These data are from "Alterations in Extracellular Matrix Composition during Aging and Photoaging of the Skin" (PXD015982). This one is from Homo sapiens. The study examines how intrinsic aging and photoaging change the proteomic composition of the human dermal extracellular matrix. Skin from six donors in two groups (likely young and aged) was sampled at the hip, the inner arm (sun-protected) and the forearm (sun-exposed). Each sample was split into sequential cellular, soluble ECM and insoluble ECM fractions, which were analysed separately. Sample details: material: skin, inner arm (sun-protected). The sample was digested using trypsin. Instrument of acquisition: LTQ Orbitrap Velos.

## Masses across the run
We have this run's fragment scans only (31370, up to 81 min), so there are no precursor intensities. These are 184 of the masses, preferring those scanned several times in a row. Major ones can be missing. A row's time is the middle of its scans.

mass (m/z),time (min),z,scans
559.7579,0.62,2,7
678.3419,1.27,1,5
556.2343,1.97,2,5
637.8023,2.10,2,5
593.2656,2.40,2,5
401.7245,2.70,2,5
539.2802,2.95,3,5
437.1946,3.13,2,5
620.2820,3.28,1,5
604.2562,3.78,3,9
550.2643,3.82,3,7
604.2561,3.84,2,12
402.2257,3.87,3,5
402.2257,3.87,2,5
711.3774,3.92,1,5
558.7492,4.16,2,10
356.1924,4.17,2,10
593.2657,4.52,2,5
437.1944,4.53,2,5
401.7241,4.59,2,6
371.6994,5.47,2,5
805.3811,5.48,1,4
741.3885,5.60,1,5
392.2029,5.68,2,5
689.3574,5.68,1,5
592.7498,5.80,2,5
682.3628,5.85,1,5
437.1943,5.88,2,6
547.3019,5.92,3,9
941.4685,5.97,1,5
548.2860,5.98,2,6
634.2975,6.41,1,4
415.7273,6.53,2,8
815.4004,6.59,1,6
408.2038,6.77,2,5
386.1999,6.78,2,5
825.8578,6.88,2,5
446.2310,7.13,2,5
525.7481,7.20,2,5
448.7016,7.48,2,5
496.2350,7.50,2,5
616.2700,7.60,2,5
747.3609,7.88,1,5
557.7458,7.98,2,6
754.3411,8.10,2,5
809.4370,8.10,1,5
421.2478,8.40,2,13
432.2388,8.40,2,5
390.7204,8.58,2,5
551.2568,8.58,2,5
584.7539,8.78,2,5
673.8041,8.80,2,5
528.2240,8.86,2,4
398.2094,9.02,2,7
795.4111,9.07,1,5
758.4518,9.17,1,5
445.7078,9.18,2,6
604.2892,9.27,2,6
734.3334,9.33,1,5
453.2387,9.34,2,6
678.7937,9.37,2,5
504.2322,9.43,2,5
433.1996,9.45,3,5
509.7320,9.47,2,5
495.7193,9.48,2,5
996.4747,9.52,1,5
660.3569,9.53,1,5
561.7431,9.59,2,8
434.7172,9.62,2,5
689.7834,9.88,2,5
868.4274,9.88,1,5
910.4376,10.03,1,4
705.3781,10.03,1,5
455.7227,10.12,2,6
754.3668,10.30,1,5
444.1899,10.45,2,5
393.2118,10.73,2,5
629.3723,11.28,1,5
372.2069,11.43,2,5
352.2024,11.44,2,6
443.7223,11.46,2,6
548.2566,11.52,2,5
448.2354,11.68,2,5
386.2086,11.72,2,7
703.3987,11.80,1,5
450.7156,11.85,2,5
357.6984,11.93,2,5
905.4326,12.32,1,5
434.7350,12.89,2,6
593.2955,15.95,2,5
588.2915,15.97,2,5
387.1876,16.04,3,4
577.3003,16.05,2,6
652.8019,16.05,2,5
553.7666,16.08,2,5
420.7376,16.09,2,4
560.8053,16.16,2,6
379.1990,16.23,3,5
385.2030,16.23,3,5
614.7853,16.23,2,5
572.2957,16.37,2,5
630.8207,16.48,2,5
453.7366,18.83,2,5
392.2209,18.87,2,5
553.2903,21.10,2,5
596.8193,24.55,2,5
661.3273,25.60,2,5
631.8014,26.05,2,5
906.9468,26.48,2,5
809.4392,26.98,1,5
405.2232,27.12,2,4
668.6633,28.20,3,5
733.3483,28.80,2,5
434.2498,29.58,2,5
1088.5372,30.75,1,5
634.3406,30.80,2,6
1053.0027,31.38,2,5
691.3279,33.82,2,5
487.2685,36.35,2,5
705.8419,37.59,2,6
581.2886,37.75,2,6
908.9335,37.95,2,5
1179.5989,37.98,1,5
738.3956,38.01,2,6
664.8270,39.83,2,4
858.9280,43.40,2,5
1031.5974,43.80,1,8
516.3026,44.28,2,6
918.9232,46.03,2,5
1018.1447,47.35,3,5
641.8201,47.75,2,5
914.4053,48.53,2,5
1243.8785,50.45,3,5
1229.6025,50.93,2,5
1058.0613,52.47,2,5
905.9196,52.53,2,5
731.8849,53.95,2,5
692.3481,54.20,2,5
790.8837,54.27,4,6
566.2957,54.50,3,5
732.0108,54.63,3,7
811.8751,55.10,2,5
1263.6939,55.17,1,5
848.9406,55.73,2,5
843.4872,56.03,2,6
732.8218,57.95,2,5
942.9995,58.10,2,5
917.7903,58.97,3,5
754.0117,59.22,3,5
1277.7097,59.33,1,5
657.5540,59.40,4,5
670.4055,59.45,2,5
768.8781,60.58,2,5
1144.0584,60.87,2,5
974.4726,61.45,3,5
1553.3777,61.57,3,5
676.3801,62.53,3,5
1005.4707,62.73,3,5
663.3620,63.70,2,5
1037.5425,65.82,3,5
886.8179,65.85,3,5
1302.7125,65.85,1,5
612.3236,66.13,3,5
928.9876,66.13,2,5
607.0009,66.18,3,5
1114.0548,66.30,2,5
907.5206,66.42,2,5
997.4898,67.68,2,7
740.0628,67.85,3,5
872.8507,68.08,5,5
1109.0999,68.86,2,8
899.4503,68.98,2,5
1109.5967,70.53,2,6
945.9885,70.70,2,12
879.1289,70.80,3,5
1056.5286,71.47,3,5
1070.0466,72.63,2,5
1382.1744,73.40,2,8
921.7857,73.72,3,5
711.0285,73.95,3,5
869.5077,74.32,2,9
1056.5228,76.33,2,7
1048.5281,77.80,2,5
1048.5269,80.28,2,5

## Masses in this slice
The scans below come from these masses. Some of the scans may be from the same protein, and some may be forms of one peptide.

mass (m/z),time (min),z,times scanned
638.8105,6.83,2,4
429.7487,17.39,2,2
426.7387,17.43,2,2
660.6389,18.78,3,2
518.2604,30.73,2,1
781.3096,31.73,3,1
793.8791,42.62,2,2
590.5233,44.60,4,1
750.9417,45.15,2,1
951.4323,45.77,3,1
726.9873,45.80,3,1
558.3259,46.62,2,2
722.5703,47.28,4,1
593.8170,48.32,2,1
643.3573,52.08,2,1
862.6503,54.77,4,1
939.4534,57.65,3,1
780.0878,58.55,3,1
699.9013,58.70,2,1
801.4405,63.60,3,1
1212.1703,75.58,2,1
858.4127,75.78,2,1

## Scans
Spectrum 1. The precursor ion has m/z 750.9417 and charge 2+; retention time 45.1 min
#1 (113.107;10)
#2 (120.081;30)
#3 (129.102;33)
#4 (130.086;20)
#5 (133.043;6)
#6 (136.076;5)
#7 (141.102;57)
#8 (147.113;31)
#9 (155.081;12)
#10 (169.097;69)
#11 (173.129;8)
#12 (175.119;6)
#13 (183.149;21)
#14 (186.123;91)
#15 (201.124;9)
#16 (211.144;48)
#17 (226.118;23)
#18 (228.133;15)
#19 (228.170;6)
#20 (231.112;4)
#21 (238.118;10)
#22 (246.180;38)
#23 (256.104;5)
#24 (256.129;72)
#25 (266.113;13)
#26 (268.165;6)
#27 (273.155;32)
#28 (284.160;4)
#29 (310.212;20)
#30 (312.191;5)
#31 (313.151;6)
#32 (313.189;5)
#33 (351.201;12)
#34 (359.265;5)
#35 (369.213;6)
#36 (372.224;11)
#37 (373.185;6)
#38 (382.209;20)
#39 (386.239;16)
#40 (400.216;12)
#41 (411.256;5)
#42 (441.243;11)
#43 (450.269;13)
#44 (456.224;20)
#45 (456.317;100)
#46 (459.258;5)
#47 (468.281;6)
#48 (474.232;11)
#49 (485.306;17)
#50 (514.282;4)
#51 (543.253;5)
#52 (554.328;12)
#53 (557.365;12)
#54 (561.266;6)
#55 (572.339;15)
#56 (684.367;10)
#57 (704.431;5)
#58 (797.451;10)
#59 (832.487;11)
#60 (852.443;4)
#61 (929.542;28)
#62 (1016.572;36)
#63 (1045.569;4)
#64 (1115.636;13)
First choice: ISK[+57.0215]VSPGAFTPLVK (moderate)
Ions assigned:
| m/z | ion |
|---|---|
| 147.113 | y1 +K |
| 246.180 | y2 +V |
| 359.265 | y3 +L |
| 456.317 | y4 +P |
| 557.365 | y5 +T |
| 704.431 | y6 +F |
| 832.487 | y8 +GA |
| 929.542 | y9 +P |
| 1016.572 | y10 +S |
| 1115.636 | y11 +V |
| 201.124 | b2 +IS |
| 386.239 | b3 +K[+57.0215] |
| 485.306 | b4 +V |
| 572.339 | b5 +S |
| 797.451 | b8 +PGA |
| 1045.569 | b10 +FT |
| 129.102 | y1-H2O |
| 130.086 | y1-NH3 |
| 228.170 | y2-H2O |
| 369.213 | b3-NH3 |
| 468.281 | b4-NH3 |
| 554.328 | b5-H2O |
| 514.282 | b10-H2O++ |
| 173.129 | a2 |
| 226.118 | int PGA |
| 284.160 | int VSP |
| 310.212 | int PLV |
| 312.191 | int TPL |
| 313.151 | int SPGA |
| 372.224 | int SK[+57.0215]V |
| 373.185 | int PGAF |
| 411.256 | int TPLV |
| 459.258 | int SK[+57.0215]VS |
| 474.232 | int PGAFT |
| 120.081 | Imm-F |

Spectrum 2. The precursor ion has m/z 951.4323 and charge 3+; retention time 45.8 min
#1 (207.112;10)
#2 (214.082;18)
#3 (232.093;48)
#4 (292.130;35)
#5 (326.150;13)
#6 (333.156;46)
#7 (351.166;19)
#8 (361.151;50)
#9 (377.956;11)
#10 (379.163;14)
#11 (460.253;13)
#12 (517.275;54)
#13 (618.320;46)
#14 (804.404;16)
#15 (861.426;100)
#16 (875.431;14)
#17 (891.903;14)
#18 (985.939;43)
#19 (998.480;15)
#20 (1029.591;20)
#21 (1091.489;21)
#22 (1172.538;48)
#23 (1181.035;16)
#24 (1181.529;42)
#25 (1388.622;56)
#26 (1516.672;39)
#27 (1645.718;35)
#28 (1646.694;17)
First choice: SGSFLYQVSTHEQSESSHGWTGPSTR (very high)
Ions assigned:
| m/z | ion |
|---|---|
| 460.253 | y4 |
| 517.275 | y5 +G |
| 618.320 | y6 +T |
| 804.404 | y7 +W |
| 861.426 | y8 +G |
| 998.480 | y9 +H |
| 1172.538 | y11 +SS |
| 1388.622 | y13 +SE |
| 1516.672 | y14 +Q |
| 1645.718 | y15 +E |
| 891.903 | y16++ +H |
| 985.939 | y18++ +ST |
| 1181.035 | y21++ +YQV |
| 232.093 | b3 +SGS |
| 379.163 | b4 +F |
| 214.082 | b3-H2O |
| 361.151 | b4-H2O |
| 351.166 | a4 |
| 292.130 | int YQ |
| 326.150 | int STH |
| 1181.529 | y21++ isotope |

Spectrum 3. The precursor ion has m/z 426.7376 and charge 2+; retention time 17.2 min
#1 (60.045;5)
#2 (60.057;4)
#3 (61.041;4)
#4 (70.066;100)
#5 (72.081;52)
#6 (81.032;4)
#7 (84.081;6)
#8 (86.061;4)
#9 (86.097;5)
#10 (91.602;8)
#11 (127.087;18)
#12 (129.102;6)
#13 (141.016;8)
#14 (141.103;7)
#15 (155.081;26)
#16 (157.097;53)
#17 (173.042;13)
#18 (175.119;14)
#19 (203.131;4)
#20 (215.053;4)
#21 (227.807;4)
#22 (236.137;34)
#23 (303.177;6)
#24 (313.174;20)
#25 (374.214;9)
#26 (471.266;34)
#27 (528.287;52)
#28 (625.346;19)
First choice: VGAPGPAGAR (very high)
Ions assigned:
| m/z | ion |
|---|---|
| 175.119 | y1 +R |
| 303.177 | y3 +GA |
| 374.214 | y4 +A |
| 471.266 | y5 +P |
| 236.137 | y5++ |
| 528.287 | y6 +G |
| 625.346 | y7 +P |
| 313.174 | y7++ |
| 157.097 | b2 +VG |
| 129.102 | a2 |
| 127.087 | int PG-CO |
| 155.081 | int PG |
| 70.066 | Imm-P |
| 72.081 | Imm-V |

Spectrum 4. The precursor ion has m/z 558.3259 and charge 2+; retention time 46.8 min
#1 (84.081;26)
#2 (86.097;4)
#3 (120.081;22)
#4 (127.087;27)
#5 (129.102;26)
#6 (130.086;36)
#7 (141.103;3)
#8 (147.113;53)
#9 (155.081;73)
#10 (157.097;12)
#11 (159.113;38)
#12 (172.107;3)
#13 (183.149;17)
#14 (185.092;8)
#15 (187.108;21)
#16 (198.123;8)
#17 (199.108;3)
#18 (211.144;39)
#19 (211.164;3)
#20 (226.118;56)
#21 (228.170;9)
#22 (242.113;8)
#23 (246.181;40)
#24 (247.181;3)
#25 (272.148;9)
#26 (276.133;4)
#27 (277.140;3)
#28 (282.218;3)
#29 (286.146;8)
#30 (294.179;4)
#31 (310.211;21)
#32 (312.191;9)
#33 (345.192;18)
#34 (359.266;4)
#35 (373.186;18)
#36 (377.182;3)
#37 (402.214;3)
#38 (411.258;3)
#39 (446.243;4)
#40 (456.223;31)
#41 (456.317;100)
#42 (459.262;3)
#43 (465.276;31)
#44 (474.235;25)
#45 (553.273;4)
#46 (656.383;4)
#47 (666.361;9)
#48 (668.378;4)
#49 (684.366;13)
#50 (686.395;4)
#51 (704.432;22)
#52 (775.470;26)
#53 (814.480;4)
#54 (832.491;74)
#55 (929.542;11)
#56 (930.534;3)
First choice: VSPGAFTPLVK (very high)
Ions assigned:
| m/z | ion |
|---|---|
| 147.113 | y1 +K |
| 246.181 | y2 +V |
| 359.266 | y3 +L |
| 456.317 | y4 +P |
| 704.432 | y6 +FT |
| 775.470 | y7 +A |
| 832.491 | y8 +G |
| 929.542 | y9 +P |
| 465.276 | y9++ |
| 187.108 | b2 +VS |
| 129.102 | y1-H2O |
| 130.086 | y1-NH3 |
| 228.170 | y2-H2O |
| 814.480 | y8-H2O |
| 159.113 | a2 |
| 127.087 | int PG-CO |
| 155.081 | int PG |
| 157.097 | int SP-CO |
| 183.149 | int PL-CO |
| 185.092 | int SP |
| 199.108 | int TP |
| 211.144 | int PL |
| 226.118 | int PGA |
| 242.113 | int SPG |
| 276.133 | int GAF |
| 294.179 | int TPL-H2O |
| 310.211 | int PLV |
| 312.191 | int TPL |
| 373.186 | int PGAF |
| 377.182 | int GAFT |
| 411.258 | int TPLV |
| 459.262 | int FTPL |
| 474.235 | int PGAFT |
| 84.081 | Imm-K-NH3 |
| 86.097 | Imm-L/I |
| 120.081 | Imm-F |

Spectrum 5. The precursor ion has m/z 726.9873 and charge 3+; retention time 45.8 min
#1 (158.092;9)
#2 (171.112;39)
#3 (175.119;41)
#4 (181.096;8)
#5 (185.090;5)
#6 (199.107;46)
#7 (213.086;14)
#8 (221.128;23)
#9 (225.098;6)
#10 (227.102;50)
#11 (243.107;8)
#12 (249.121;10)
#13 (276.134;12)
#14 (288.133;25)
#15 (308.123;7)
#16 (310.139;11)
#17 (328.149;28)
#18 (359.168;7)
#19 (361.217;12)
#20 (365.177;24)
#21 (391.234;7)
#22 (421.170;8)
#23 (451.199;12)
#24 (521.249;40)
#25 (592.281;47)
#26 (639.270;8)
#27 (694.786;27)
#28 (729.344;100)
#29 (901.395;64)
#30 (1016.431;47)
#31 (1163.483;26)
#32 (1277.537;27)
First choice: GLEPETFQNFDGDHAC[+57.0215]SVR (very high)
Ions assigned:
| m/z | ion |
|---|---|
| 175.119 | y1 +R |
| 361.217 | y3 +SV |
| 521.249 | y4 +C[+57.0215] |
| 592.281 | y5 +A |
| 729.344 | y6 +H |
| 365.177 | y6++ |
| 901.395 | y8 +GD |
| 451.199 | y8++ |
| 1016.431 | y9 +D |
| 1163.483 | y10 +F |
| 1277.537 | y11 +N |
| 639.270 | y11++ |
| 171.112 | b2 +GL |
| 158.092 | y1-NH3 |
| 288.133 | y5-NH3++ |
| 694.786 | y12-NH3++ |
| 199.107 | int EP-CO |
| 221.128 | int TF-CO |
| 227.102 | int EP |
| 243.107 | int QN |
| 249.121 | int TF |
| 276.134 | int FQ |
| 310.139 | int PET-H2O |
| 328.149 | int PET |

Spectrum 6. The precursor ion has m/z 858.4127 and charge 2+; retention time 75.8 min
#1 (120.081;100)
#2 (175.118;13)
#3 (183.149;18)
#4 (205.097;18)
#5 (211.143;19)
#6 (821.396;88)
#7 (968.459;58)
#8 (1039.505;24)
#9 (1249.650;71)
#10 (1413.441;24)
First choice: FGFDPLAFPEFSWR (high)
Ions assigned:
| m/z | ion |
|---|---|
| 175.118 | y1 +R |
| 821.396 | y6 |
| 968.459 | y7 +F |
| 1039.505 | y8 +A |
| 1249.650 | y10 +PL |
| 205.097 | b2 +FG |
| 183.149 | int PL-CO |
| 211.143 | int PL |
| 120.081 | Imm-F |

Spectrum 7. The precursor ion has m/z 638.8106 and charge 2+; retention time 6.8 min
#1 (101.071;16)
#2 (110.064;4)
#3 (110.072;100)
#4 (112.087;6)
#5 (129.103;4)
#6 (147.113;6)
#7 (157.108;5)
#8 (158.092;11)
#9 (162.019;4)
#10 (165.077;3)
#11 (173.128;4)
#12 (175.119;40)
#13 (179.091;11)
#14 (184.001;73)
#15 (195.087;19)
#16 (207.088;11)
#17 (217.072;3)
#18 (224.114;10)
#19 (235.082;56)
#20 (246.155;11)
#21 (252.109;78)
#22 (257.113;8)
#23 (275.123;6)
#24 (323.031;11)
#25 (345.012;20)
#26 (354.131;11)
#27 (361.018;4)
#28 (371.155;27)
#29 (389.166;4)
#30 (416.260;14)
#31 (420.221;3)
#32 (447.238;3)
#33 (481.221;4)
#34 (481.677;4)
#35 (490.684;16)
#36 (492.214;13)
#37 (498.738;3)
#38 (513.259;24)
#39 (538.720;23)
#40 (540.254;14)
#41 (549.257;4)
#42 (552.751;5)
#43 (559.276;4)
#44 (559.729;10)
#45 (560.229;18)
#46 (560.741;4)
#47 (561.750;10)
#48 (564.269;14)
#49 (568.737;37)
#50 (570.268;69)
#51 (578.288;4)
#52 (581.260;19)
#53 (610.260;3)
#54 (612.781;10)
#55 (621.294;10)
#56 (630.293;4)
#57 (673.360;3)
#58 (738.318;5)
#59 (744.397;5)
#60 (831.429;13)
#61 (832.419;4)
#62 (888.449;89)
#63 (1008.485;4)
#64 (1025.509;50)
First choice: NHHGSAQEQLR (very high)
Ions assigned:
| m/z | ion |
|---|---|
| 175.119 | y1 +R |
| 416.260 | y3 +QL |
| 673.360 | y5 +QE |
| 744.397 | y6 +A |
| 831.429 | y7 +S |
| 888.449 | y8 +G |
| 1025.509 | y9 +H |
| 513.259 | y9++ |
| 252.109 | b2 +NH |
| 389.166 | b3 +H |
| 157.108 | y1-H2O |
| 158.092 | y1-NH3 |
| 1008.485 | y9-NH3 |
| 235.082 | b2-NH3 |
| 371.155 | b3-H2O |
| 224.114 | a2 |
| 630.293 | p-NH3++ |
| 195.087 | int HG |
| 275.123 | int HH |
| 101.071 | Imm-Q |
| 110.072 | Imm-H |
| 112.087 | Imm-R-NH3 |

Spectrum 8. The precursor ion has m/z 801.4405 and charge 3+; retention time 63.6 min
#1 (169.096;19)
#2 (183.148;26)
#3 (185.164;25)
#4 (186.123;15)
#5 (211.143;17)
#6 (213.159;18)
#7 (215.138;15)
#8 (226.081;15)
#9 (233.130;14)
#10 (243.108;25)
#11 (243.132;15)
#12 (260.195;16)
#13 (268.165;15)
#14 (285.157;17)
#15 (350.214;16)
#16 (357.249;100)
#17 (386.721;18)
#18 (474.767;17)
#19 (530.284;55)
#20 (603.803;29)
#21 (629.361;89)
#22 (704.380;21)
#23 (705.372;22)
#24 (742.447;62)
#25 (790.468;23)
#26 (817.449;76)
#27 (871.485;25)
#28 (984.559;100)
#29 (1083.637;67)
First choice: K[+57.0215]VTFNGLNQM[+15.9949]IVIELGTNPLK (low); or [+57.0215]-KVTFNGLNQM[+15.9949]IVIELGTNPLK (very low)
Ions assigned for the first candidate:
| m/z | ion |
|---|---|
| 260.195 | y2 +LK |
| 357.249 | y3 +P |
| 629.361 | y6 +GTN |
| 742.447 | y7 +L |
| 871.485 | y8 +E |
| 984.559 | y9 +I |
| 1083.637 | y10 +V |
| 704.380 | b6 |
| 817.449 | b7 +L |
| 530.284 | b9++ +NQ |
| 603.803 | b10++ +M[+15.9949] |
| 268.165 | b2-NH3 |
| 183.148 | int PL-CO |
| 185.164 | int IV-CO |
| 211.143 | int PL |
| 213.159 | int IV |
| 215.138 | int IE-CO |
| 243.108 | int NQ |
| 243.132 | int IE |
| 285.157 | int NGL |

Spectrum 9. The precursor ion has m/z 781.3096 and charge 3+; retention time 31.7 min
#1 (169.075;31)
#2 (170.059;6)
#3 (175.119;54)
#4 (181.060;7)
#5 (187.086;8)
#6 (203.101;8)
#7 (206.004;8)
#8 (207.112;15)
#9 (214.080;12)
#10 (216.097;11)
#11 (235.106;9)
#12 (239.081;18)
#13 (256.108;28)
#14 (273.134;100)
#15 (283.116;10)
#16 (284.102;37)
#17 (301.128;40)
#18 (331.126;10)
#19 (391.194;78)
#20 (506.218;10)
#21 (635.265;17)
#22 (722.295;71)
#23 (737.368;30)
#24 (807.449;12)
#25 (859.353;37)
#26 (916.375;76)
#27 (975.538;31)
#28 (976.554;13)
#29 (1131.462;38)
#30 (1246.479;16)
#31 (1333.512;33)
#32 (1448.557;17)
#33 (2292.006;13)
First choice: NWGSSFSQDSDSQGHSEDSER (very high)
Ions assigned:
| m/z | ion |
|---|---|
| 175.119 | y1 +R |
| 391.194 | y3 +SE |
| 506.218 | y4 +D |
| 635.265 | y5 +E |
| 722.295 | y6 +S |
| 859.353 | y7 +H |
| 916.375 | y8 +G |
| 1131.462 | y10 +SQ |
| 1246.479 | y11 +D |
| 1333.512 | y12 +S |
| 1448.557 | y13 +D |
| 301.128 | b2 +NW |
| 283.116 | b2-H2O |
| 284.102 | b2-NH3 |
| 273.134 | a2 |
| 207.112 | int SF-CO |
| 216.097 | int SQ |
| 235.106 | int SF |
| 331.126 | int SQD |

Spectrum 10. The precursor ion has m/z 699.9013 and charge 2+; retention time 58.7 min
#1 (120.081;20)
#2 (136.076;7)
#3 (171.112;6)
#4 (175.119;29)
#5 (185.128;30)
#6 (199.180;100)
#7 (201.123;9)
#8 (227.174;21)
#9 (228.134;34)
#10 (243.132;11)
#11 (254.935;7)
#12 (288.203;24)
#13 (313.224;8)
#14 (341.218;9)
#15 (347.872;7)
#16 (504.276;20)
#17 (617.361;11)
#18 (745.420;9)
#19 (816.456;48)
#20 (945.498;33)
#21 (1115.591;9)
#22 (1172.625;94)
First choice: LIGGLEAQLSELR (very high)
Ions assigned:
| m/z | ion |
|---|---|
| 175.119 | y1 +R |
| 288.203 | y2 +L |
| 504.276 | y4 +SE |
| 617.361 | y5 +L |
| 745.420 | y6 +Q |
| 816.456 | y7 +A |
| 945.498 | y8 +E |
| 1172.625 | y11 +GGL |
| 227.174 | b2 +LI |
| 341.218 | b4 +GG |
| 199.180 | a2 |
| 313.224 | a4 |
| 171.112 | int IG |
| 201.123 | int LS |
| 228.134 | int IGG |
| 243.132 | int LE |

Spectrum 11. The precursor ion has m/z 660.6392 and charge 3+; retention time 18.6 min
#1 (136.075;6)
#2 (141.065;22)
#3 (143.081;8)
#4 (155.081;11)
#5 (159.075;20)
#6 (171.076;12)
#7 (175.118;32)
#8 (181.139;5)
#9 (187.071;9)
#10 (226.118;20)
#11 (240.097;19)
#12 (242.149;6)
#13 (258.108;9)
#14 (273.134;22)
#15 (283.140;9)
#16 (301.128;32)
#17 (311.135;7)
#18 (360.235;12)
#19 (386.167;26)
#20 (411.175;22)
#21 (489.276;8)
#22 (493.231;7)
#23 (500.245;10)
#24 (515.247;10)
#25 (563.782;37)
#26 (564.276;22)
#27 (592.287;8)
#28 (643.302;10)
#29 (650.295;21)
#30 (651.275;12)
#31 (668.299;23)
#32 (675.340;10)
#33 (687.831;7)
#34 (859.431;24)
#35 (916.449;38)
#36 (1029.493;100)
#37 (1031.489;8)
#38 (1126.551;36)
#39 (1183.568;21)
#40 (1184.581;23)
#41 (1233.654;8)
First choice: GEP[+15.9949]GSAGPQGPP[+15.9949]GPSGEEGKR (moderate)
Ions assigned:
| m/z | ion |
|---|---|
| 175.118 | y1 +R |
| 360.235 | y3 +GK |
| 489.276 | y4 +E |
| 675.340 | y6 +GE |
| 859.431 | y8 +PS |
| 916.449 | y9 +G |
| 1029.493 | y10 +P[+15.9949] |
| 515.247 | y10++ |
| 1126.551 | y11 +P |
| 563.782 | y11++ |
| 1183.568 | y12 +G |
| 592.287 | y12++ |
| 187.071 | b2 +GE |
| 651.275 | b8-H2O |
| 159.075 | a2 |
| 143.081 | int P[+15.9949]G-CO |
| 155.081 | int GP |
| 171.076 | int P[+15.9949]G |
| 226.118 | int PQ |
| 240.097 | int P[+15.9949]GS-H2O |
| 258.108 | int P[+15.9949]GS |
| 283.140 | int GPQ |
| 386.167 | int P[+15.9949]GSAG |
| 1184.581 | y12 isotope |

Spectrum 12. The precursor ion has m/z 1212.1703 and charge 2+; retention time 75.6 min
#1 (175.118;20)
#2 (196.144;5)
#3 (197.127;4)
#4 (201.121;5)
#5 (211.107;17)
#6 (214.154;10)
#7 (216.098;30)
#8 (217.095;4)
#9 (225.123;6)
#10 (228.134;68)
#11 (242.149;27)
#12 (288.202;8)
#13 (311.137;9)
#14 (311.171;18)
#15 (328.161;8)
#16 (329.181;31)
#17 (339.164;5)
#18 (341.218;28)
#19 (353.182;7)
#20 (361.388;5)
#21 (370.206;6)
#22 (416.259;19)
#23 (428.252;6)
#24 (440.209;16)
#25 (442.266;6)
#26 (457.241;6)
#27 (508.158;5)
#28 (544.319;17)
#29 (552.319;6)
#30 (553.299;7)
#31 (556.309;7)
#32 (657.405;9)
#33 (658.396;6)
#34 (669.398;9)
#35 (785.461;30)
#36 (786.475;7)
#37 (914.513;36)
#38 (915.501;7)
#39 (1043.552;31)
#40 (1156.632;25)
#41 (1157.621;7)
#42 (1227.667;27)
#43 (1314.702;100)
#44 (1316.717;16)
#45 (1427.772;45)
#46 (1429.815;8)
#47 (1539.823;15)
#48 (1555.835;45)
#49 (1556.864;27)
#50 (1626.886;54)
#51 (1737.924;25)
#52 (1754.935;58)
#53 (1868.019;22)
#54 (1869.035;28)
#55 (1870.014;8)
First choice: VQLSQIQAQISALEEQLQQIR (very high)
Ions assigned:
| m/z | ion |
|---|---|
| 175.118 | y1 +R |
| 288.202 | y2 +I |
| 416.259 | y3 +Q |
| 544.319 | y4 +Q |
| 657.405 | y5 +L |
| 785.461 | y6 +Q |
| 914.513 | y7 +E |
| 1043.552 | y8 +E |
| 1156.632 | y9 +L |
| 1227.667 | y10 +A |
| 1314.702 | y11 +S |
| 1427.772 | y12 +I |
| 1555.835 | y13 +Q |
| 1626.886 | y14 +A |
| 1754.935 | y15 +Q |
| 1868.019 | y16 +I |
| 228.134 | b2 +VQ |
| 341.218 | b3 +L |
| 428.252 | b4 +S |
| 556.309 | b5 +Q |
| 669.398 | b6 +I |
| 1737.924 | y15-NH3 |
| 211.107 | b2-NH3 |
| 201.121 | int LS |
| 214.154 | int QL-CO |
| 216.098 | int SQ |
| 242.149 | int QL |
| 311.171 | int QLS-H2O |
| 328.161 | int QAQ |
| 329.181 | int QLS |
| 370.206 | int QIQ |
| 442.266 | int LSQI |
| 457.241 | int QLSQ |
| 1869.035 | y16 isotope |

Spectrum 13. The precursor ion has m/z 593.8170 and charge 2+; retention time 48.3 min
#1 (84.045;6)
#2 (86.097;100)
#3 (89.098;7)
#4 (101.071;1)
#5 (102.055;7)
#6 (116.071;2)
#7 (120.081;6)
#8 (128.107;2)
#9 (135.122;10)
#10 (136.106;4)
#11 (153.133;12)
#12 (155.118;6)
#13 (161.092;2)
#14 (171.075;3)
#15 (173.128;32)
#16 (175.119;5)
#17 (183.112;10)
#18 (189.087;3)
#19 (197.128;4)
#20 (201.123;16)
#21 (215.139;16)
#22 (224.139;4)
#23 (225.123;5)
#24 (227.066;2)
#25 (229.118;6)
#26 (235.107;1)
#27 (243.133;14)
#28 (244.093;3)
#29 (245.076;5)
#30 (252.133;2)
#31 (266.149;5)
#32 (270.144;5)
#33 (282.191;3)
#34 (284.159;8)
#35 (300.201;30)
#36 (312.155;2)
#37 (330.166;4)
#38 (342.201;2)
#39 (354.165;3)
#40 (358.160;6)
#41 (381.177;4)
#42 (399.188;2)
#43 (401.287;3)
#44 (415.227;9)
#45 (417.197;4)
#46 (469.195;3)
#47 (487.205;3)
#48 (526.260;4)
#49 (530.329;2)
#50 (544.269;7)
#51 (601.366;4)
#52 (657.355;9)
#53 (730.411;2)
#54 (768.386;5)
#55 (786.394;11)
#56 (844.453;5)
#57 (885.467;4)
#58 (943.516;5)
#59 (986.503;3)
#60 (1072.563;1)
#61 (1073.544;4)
First choice: TVSEMHTILR (high)
Ions assigned:
| m/z | ion |
|---|---|
| 175.119 | y1 +R |
| 401.287 | y3 +IL |
| 986.503 | y8 |
| 201.123 | b2 +TV |
| 417.197 | b4 +SE |
| 183.112 | b2-H2O |
| 270.144 | b3-H2O |
| 399.188 | b4-H2O |
| 173.128 | a2 |
| 84.045 | Imm-E-H2O |
| 86.097 | Imm-L/I |
| 102.055 | Imm-E |
Another precursor seems to contribute: LEVNEAELLR, 2+, precursor 593.33. Ions: b2 243.133, b3 342.201, y4 530.329, y5 601.366, y6 730.411, y7 844.453, y8 943.516, y9 1072.563

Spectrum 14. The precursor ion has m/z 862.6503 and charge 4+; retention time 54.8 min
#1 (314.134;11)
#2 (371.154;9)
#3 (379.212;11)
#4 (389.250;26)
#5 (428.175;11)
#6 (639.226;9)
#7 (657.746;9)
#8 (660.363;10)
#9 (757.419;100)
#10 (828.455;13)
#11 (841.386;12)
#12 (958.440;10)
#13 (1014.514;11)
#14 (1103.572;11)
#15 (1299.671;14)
First choice: NHEEEMKEFSSQLAGQVNVEM[+15.9949]DAAPGVDLTR (low); or NHEEEM[+15.9949]KEFSSQLAGQVNVEMDAAPGVDLTR (very low)
Ions assigned for the first candidate:
| m/z | ion |
|---|---|
| 389.250 | y3 +LTR |
| 660.363 | y6 +GVD |
| 757.419 | y7 +P |
| 379.212 | y7++ |
| 828.455 | y8 +A |
| 1014.514 | y10 +DA |
| 639.226 | b5 |

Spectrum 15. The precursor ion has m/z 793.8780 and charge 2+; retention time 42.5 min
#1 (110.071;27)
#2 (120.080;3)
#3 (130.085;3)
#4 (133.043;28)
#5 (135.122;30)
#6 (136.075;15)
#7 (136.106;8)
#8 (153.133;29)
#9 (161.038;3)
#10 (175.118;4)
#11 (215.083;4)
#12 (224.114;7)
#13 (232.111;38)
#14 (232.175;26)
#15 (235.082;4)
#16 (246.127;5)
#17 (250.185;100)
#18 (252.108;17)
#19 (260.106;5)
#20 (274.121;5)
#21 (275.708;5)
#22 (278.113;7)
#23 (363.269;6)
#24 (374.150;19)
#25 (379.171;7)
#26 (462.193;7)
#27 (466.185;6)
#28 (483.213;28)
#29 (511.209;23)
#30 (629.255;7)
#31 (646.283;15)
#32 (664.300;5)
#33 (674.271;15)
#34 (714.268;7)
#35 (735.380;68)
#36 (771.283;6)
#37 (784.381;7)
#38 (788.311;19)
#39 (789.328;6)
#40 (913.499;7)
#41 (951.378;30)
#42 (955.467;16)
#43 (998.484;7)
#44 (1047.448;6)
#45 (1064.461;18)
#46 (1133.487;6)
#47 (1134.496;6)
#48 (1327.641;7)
First choice: C[+57.0215]VNHYGGYLC[+57.0215]LPK[+6.0201] (very high)
Ions assigned:
| m/z | ion |
|---|---|
| 153.133 | y1 +K[+6.0201] |
| 250.185 | y2 +P |
| 363.269 | y3 +L |
| 260.106 | b2 +C[+57.0215]V |
| 374.150 | b3 +N |
| 511.209 | b4 +H |
| 674.271 | b5 +Y |
| 788.311 | b7 +GG |
| 951.378 | b8 +Y |
| 1064.461 | b9 +L |
| 135.122 | y1-H2O |
| 136.106 | y1-NH3 |
| 232.175 | y2-H2O |
| 714.268 | b6-NH3 |
| 771.283 | b7-NH3 |
| 133.043 | a1 |
| 232.111 | a2 |
| 483.213 | a4 |
| 224.114 | int NH-CO |
| 246.127 | int LC[+57.0215]-CO |
| 252.108 | int NH |
| 274.121 | int LC[+57.0215] |
| 278.113 | int YGG |
| 110.071 | Imm-H |
| 136.075 | Imm-Y |

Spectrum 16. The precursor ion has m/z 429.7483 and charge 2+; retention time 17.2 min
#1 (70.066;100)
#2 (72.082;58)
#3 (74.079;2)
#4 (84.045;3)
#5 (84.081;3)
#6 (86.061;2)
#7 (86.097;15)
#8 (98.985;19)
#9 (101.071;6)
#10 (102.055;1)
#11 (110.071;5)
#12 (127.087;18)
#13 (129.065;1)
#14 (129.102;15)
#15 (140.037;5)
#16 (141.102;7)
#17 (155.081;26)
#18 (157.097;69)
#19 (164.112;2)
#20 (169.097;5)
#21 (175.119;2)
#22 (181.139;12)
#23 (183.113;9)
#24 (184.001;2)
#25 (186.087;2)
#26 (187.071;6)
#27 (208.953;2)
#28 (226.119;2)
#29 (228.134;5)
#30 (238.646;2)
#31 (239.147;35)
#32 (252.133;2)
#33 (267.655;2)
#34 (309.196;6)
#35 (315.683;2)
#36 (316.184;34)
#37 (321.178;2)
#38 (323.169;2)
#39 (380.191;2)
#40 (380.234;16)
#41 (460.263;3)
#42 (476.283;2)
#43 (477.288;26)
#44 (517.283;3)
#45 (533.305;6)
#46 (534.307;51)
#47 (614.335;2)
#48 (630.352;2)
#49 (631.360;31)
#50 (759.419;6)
Compared with scan 3, this peptide measures about 6.02 Da heavier. The peaks in common include scan 3's b2. Moved by the same mass, divided by the ion's charge: that scan's y1 to 181.139, y3 to 309.196, y4 to 380.234, y5 to 477.288, y5++ to 239.147.
First choice: VGAPGPAGAR[+6.0201] (very high)
Ions assigned:
| m/z | ion |
|---|---|
| 181.139 | y1 +R[+6.0201] |
| 309.196 | y3 +GA |
| 380.234 | y4 +A |
| 477.288 | y5 +P |
| 239.147 | y5++ |
| 534.307 | y6 +G |
| 267.655 | y6++ |
| 631.360 | y7 +P |
| 316.184 | y7++ |
| 759.419 | y9 +GA |
| 157.097 | b2 +VG |
| 228.134 | b3 +A |
| 164.112 | y1-NH3 |
| 460.263 | y5-NH3 |
| 517.283 | y6-NH3 |
| 614.335 | y7-NH3 |
| 129.102 | a2 |
| 101.071 | int GA-CO |
| 127.087 | int PG-CO |
| 129.065 | int GA |
| 141.102 | int AP-CO |
| 155.081 | int PG |
| 169.097 | int AP |
| 226.119 | int GAP |
| 252.133 | int PGP |
| 323.169 | int APGP |
| 380.191 | int PGPAG |
| 70.066 | Imm-P |
| 72.082 | Imm-V |

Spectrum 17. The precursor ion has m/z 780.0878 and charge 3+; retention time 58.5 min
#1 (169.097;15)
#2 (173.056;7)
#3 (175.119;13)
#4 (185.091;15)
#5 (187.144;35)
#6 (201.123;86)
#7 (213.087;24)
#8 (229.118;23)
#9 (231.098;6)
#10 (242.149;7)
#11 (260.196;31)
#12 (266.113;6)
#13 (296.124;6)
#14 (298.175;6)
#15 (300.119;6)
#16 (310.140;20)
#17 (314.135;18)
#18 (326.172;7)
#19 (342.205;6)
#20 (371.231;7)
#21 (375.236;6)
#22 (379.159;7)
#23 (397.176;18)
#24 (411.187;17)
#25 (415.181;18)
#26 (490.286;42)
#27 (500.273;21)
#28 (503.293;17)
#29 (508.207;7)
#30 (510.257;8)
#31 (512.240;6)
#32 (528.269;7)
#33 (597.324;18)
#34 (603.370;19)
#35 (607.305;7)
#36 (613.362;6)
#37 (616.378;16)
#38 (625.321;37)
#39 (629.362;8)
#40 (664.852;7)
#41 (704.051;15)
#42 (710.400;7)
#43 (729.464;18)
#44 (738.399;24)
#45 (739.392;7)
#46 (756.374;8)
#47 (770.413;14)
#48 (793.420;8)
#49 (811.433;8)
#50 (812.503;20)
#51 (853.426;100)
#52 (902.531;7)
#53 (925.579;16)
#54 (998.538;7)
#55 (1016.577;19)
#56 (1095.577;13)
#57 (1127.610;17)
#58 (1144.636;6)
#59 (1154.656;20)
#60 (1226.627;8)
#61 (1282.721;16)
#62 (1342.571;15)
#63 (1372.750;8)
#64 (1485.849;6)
First choice: DLPPDTTLLDLQNNK[+57.0215]ITEIK (moderate)
Ions assigned:
| m/z | ion |
|---|---|
| 260.196 | y2 +IK |
| 490.286 | y4 +TE |
| 603.370 | y5 +I |
| 902.531 | y7 +NK[+57.0215] |
| 1016.577 | y8 +N |
| 1144.636 | y9 +Q |
| 629.362 | y10++ +L |
| 1372.750 | y11 +D |
| 1485.849 | y12 +L |
| 704.051 | y18+++ |
| 229.118 | b2 +DL |
| 326.172 | b3 +P |
| 853.426 | b8 |
| 371.231 | y3-H2O |
| 500.273 | y8-NH3++ |
| 1127.610 | y9-NH3 |
| 998.538 | y17-NH3++ |
| 201.123 | a2 |
| 298.175 | a3 |
| 185.091 | int PD-CO |
| 213.087 | int PD |
| 231.098 | int TE |
| 242.149 | int LQ |
| 296.124 | int PDT-H2O |
| 310.140 | int PPD |
| 314.135 | int PDT |
| 342.205 | int LLD |
| 411.187 | int PPDT |
| 415.181 | int PDTT |
| 528.269 | int PDTTL |
| 625.321 | int PPDTTL |

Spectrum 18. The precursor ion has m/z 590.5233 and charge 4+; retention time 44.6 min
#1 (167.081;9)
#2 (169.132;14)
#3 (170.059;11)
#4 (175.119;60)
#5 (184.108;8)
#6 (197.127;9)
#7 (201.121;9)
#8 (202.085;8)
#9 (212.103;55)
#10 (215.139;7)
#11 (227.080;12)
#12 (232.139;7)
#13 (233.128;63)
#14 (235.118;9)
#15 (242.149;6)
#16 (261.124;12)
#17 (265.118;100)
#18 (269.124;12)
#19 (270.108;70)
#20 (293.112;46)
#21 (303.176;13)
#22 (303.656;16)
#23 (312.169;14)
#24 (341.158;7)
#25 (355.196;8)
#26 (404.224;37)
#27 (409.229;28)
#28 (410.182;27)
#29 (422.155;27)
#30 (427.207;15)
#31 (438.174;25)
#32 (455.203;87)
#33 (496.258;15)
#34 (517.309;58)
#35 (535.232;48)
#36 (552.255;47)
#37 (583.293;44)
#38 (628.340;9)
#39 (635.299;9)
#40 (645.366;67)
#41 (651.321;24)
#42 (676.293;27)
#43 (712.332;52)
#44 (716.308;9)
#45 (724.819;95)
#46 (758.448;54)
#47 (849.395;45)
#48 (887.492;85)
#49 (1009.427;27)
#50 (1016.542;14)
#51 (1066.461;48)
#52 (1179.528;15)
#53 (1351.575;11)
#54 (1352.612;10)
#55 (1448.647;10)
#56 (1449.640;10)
First choice: WGPNPVPYPGDLGC[+57.0215]HESSPHR (very high)
Ions assigned:
| m/z | ion |
|---|---|
| 175.119 | y1 +R |
| 409.229 | y3 +PH |
| 496.258 | y4 +S |
| 583.293 | y5 +S |
| 712.332 | y6 +E |
| 849.395 | y7 +H |
| 1009.427 | y8 +C[+57.0215] |
| 1179.528 | y10 +LG |
| 1351.575 | y12 +GD |
| 676.293 | y12++ |
| 724.819 | y13++ +P |
| 341.158 | b3 +WGP |
| 455.203 | b4 +N |
| 552.255 | b5 +P |
| 651.321 | b6 +V |
| 716.308 | y13-NH3++ |
| 438.174 | b4-NH3 |
| 535.232 | b5-NH3 |
| 427.207 | a4 |
| 169.132 | int PV-CO |
| 184.108 | int PN-CO |
| 197.127 | int PV |
| 212.103 | int PN |
| 233.128 | int PY-CO |
| 235.118 | int PH |
| 261.124 | int PY |
| 269.124 | int GPN |
| 270.108 | int PGD |

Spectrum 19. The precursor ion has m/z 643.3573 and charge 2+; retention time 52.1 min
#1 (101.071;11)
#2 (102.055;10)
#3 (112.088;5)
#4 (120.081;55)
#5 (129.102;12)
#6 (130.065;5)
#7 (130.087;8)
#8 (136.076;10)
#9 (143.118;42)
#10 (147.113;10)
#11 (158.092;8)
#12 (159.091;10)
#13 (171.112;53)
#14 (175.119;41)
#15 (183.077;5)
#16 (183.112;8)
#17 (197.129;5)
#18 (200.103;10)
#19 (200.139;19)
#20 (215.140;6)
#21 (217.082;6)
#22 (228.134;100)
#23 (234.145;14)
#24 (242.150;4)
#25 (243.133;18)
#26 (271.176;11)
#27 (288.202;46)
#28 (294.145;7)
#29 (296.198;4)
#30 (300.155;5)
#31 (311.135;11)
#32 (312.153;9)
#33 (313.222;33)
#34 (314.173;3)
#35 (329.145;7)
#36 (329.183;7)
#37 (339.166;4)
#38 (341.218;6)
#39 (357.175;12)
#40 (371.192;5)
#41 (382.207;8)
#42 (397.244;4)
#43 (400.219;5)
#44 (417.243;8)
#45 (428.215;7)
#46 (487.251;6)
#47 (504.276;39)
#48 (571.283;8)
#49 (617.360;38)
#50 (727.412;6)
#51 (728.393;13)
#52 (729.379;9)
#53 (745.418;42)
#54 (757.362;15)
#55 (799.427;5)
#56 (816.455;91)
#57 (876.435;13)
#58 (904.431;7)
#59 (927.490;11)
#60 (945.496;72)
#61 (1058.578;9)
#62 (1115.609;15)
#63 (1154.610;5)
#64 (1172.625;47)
Compared with scan 10, this peptide measures about 113.09 Da lighter. Recurring here: scan 10's y1, y2, y4, y5, y6, y7, y8 and y11. Moved by the same mass: scan 10's b4 to 228.134 (b3 here).
First choice: IGGLEAQLSELR (very high)
Ions assigned:
| m/z | ion |
|---|---|
| 175.119 | y1 +R |
| 288.202 | y2 +L |
| 417.243 | y3 +E |
| 504.276 | y4 +S |
| 617.360 | y5 +L |
| 745.418 | y6 +Q |
| 816.455 | y7 +A |
| 945.496 | y8 +E |
| 1058.578 | y9 +L |
| 1115.609 | y10 +G |
| 1172.625 | y11 +G |
| 171.112 | b2 +IG |
| 228.134 | b3 +G |
| 341.218 | b4 +L |
| 158.092 | y1-NH3 |
| 271.176 | y2-NH3 |
| 400.219 | y3-NH3 |
| 487.251 | y4-NH3 |
| 727.412 | y6-H2O |
| 728.393 | y6-NH3 |
| 799.427 | y7-NH3 |
| 927.490 | y8-H2O |
| 1154.610 | y11-H2O |
| 143.118 | a2 |
| 200.139 | a3 |
| 313.222 | a4 |
| 200.103 | int AQ |
| 215.140 | int LE-CO |
| 217.082 | int SE |
| 242.150 | int QL |
| 243.133 | int LE |
| 300.155 | int GLE |
| 311.135 | int EAQ-H2O |
| 329.145 | int EAQ |
| 329.183 | int QLS |
| 357.175 | int GGLE |
| 371.192 | int GLEA |
| 101.071 | Imm-Q |
| 102.055 | Imm-E |
| 112.088 | Imm-R-NH3 |

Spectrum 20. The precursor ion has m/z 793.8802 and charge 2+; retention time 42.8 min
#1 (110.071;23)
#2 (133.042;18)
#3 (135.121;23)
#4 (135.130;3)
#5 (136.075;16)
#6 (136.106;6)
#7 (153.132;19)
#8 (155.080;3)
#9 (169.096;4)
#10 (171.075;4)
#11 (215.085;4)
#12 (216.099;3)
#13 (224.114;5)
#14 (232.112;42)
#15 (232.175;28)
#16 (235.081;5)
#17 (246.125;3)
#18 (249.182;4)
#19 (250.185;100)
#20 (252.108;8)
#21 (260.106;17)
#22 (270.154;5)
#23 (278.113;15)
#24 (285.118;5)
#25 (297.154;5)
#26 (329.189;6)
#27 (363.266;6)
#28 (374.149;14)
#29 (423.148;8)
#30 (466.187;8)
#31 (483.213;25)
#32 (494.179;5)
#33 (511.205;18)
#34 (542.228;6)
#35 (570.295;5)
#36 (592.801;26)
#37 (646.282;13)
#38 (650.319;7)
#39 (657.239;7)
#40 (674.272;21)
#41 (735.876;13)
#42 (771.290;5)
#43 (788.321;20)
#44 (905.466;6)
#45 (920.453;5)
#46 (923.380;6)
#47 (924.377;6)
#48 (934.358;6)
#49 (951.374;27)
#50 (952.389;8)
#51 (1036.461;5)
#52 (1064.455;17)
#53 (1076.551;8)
The same precursor as scan 15 and at about the same time. The peaks in common include scan 15's b4, b5, b7, b8, b9, y1, y2 and y3.
First choice: C[+57.0215]VNHYGGYLC[+57.0215]LPK[+6.0201] (very high)
Ions assigned:
| m/z | ion |
|---|---|
| 153.132 | y1 +K[+6.0201] |
| 250.185 | y2 +P |
| 363.266 | y3 +L |
| 1076.551 | y9 |
| 260.106 | b2 +C[+57.0215]V |
| 374.149 | b3 +N |
| 511.205 | b4 +H |
| 674.272 | b5 +Y |
| 788.321 | b7 +GG |
| 951.374 | b8 +Y |
| 1064.455 | b9 +L |
| 135.121 | y1-H2O |
| 136.106 | y1-NH3 |
| 232.175 | y2-H2O |
| 494.179 | b4-NH3 |
| 657.239 | b5-NH3 |
| 771.290 | b7-NH3 |
| 934.358 | b8-NH3 |
| 133.042 | a1 |
| 232.112 | a2 |
| 483.213 | a4 |
| 923.380 | a8 |
| 1036.461 | a9 |
| 224.114 | int NH-CO |
| 252.108 | int NH |
| 278.113 | int YGG |
| 110.071 | Imm-H |
| 136.075 | Imm-Y |
| 924.377 | a8 isotope |

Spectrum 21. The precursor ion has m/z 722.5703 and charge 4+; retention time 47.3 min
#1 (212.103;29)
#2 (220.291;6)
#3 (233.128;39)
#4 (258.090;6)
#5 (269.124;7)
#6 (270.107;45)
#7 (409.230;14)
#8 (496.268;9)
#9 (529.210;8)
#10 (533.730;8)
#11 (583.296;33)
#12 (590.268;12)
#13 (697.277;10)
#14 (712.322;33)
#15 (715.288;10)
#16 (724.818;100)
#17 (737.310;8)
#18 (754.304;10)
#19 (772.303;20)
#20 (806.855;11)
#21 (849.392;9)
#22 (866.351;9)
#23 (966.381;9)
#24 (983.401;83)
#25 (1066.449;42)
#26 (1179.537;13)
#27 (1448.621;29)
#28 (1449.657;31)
Against scan 18, the neutral mass is about 528.19 Da heavier. Recurring here: scan 18's y3, y4, y5, y7 and y13++. Moved by the same mass: that scan's b4 to 983.401 (b9 here).
First choice: SPSPC[+57.0215]WGPNPVPYPGDLGC[+57.0215]HESSPHR (high)
Ions assigned:
| m/z | ion |
|---|---|
| 409.230 | y3 +PHR |
| 496.268 | y4 +S |
| 583.296 | y5 +S |
| 849.392 | y7 +HE |
| 1066.449 | y9 +GC[+57.0215] |
| 533.730 | y9++ |
| 590.268 | y10++ +L |
| 1448.621 | y13 +PGD |
| 724.818 | y13++ |
| 529.210 | b5 |
| 715.288 | b6 +W |
| 772.303 | b7 +G |
| 983.401 | b9 +PN |
| 1179.537 | b11 +PV |
| 697.277 | b6-H2O |
| 754.304 | b7-H2O |
| 966.381 | b9-NH3 |
| 212.103 | int PN |
| 258.090 | int PC[+57.0215] |
| 269.124 | int GPN |
| 270.107 | int PGD |

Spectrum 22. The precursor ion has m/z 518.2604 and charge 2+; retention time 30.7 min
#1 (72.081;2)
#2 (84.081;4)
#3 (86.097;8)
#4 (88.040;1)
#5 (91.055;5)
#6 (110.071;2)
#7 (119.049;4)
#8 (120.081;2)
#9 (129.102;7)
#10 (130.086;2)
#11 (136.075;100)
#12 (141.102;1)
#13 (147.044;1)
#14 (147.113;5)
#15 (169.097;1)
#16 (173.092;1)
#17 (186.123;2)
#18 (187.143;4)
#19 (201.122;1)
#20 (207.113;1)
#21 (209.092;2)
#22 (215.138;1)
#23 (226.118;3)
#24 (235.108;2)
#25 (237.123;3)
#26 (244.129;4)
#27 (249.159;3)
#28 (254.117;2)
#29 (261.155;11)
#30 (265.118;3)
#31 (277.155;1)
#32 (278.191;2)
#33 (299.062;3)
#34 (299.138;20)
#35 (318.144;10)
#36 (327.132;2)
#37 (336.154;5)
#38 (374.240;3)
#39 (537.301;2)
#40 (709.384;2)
First choice: YYATYINK (very high)
Ions assigned:
| m/z | ion |
|---|---|
| 147.113 | y1 +K |
| 261.155 | y2 +N |
| 374.240 | y3 +I |
| 537.301 | y4 +Y |
| 709.384 | y6 +AT |
| 327.132 | b2 +YY |
| 129.102 | y1-H2O |
| 130.086 | y1-NH3 |
| 244.129 | y2-NH3 |
| 299.138 | a2 |
| 173.092 | int AT |
| 207.113 | int YA-CO |
| 235.108 | int YA |
| 237.123 | int TY-CO |
| 249.159 | int YI-CO |
| 265.118 | int TY |
| 277.155 | int YI |
| 318.144 | int YAT-H2O |
| 336.154 | int YAT |
| 84.081 | Imm-K-NH3 |
| 86.097 | Imm-L/I |
| 136.075 | Imm-Y |

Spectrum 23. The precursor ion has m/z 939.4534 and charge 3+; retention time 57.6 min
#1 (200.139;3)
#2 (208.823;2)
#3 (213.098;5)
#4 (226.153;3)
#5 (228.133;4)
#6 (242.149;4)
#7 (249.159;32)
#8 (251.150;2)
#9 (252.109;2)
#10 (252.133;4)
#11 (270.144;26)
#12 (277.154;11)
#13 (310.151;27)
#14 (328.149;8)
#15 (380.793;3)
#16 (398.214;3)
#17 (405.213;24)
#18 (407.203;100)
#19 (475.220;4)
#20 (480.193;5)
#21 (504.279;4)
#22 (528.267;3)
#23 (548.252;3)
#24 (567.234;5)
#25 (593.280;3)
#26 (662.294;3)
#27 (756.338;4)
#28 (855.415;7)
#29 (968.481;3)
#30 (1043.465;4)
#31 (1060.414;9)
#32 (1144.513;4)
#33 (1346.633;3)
First choice: YIQVVYLHNNNISVVGSSDFC[+57.0215]PPGH (high)
Ions assigned:
| m/z | ion |
|---|---|
| 213.098 | y2 +GH |
| 310.151 | y3 +P |
| 407.203 | y4 +P |
| 567.234 | y5 +C[+57.0215] |
| 1060.414 | y10 |
| 277.154 | b2 +YI |
| 405.213 | b3 +Q |
| 504.279 | b4 +V |
| 249.159 | a2 |
| 200.139 | int QV-CO |
| 228.133 | int QV |
| 242.149 | int IQ |
| 251.150 | int LH |
| 252.109 | int HN |
| 252.133 | int PPG |
| 480.193 | int HNNN |

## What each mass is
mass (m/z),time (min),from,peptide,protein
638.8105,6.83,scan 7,NHHGSAQEQLR,FLG
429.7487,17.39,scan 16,VGAPGPAGAR[+6.0201],COL1A2
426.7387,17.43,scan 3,VGAPGPAGAR,COL1A2
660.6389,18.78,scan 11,GEP[+15.9949]GSAGPQGPP[+15.9949]GPSGEEGKR (uncertain),"COL1A2, if the peptide is right"
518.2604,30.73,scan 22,YYATYINK,FLG
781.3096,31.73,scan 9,NWGSSFSQDSDSQGHSEDSER,FLG
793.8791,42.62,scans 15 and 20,C[+57.0215]VNHYGGYLC[+57.0215]LPK[+6.0201],EFEMP1
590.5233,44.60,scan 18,WGPNPVPYPGDLGC[+57.0215]HESSPHR,KPRP (or a close relative)
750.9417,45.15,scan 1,ISK[+57.0215]VSPGAFTPLVK (uncertain),"DCN, if the peptide is right"
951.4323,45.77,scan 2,SGSFLYQVSTHEQSESSHGWTGPSTR,FLG
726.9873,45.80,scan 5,GLEPETFQNFDGDHAC[+57.0215]SVR,DST
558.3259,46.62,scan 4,VSPGAFTPLVK,DCN
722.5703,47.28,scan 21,SPSPC[+57.0215]WGPNPVPYPGDLGC[+57.0215]HESSPHR,KPRP (or a close relative)
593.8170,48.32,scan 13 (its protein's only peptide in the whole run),TVSEMHTILR,PIK3C2G (rests on one peptide)
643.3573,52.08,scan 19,IGGLEAQLSELR,KRT15 (or a close relative)
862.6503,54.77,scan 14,NHEEEMKEFSSQLAGQVNVEM[+15.9949]DAAPGVDLTR (only a guess),"KRT15 (or a close relative), if the peptide is right"
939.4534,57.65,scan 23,YIQVVYLHNNNISVVGSSDFC[+57.0215]PPGH,DCN
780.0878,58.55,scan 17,DLPPDTTLLDLQNNK[+57.0215]ITEIK (uncertain),"DCN, if the peptide is right"
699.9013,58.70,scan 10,LIGGLEAQLSELR,KRT15 (or a close relative)
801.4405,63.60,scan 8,K[+57.0215]VTFNGLNQM[+15.9949]IVIELGTNPLK (site uncertain),DCN
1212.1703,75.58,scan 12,VQLSQIQAQISALEEQLQQIR,KRT10 (or a close relative)
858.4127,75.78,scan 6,FGFDPLAFPEFSWR,LAMA3

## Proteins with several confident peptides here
- Scans 2, 7, 9 and 22: 4 peptides of Filaggrin (FLG, P20930). These scans cover residues 2562-2582, 2590-2600, 2735-2760 and 4027-4034 of its 4061 residues.
- Scans 4, 8 and 23: 3 peptides of Decorin (DCN, P07585). These scans cover residues 120-130, 167-187 and 293-317 of its 359 residues. Scans 1 and 17 may belong here too.
- Scans 10 and 19: 2 peptides of Keratin, type I cytoskeletal 15 (KRT15, P19012). These scans cover residues 367-379 of its 456 residues. Scan 14 may belong here too.
- Scans 18 and 21: 2 peptides of Keratinocyte proline-rich protein (KPRP, Q5T749). These scans cover residues 497-522 of its 579 residues.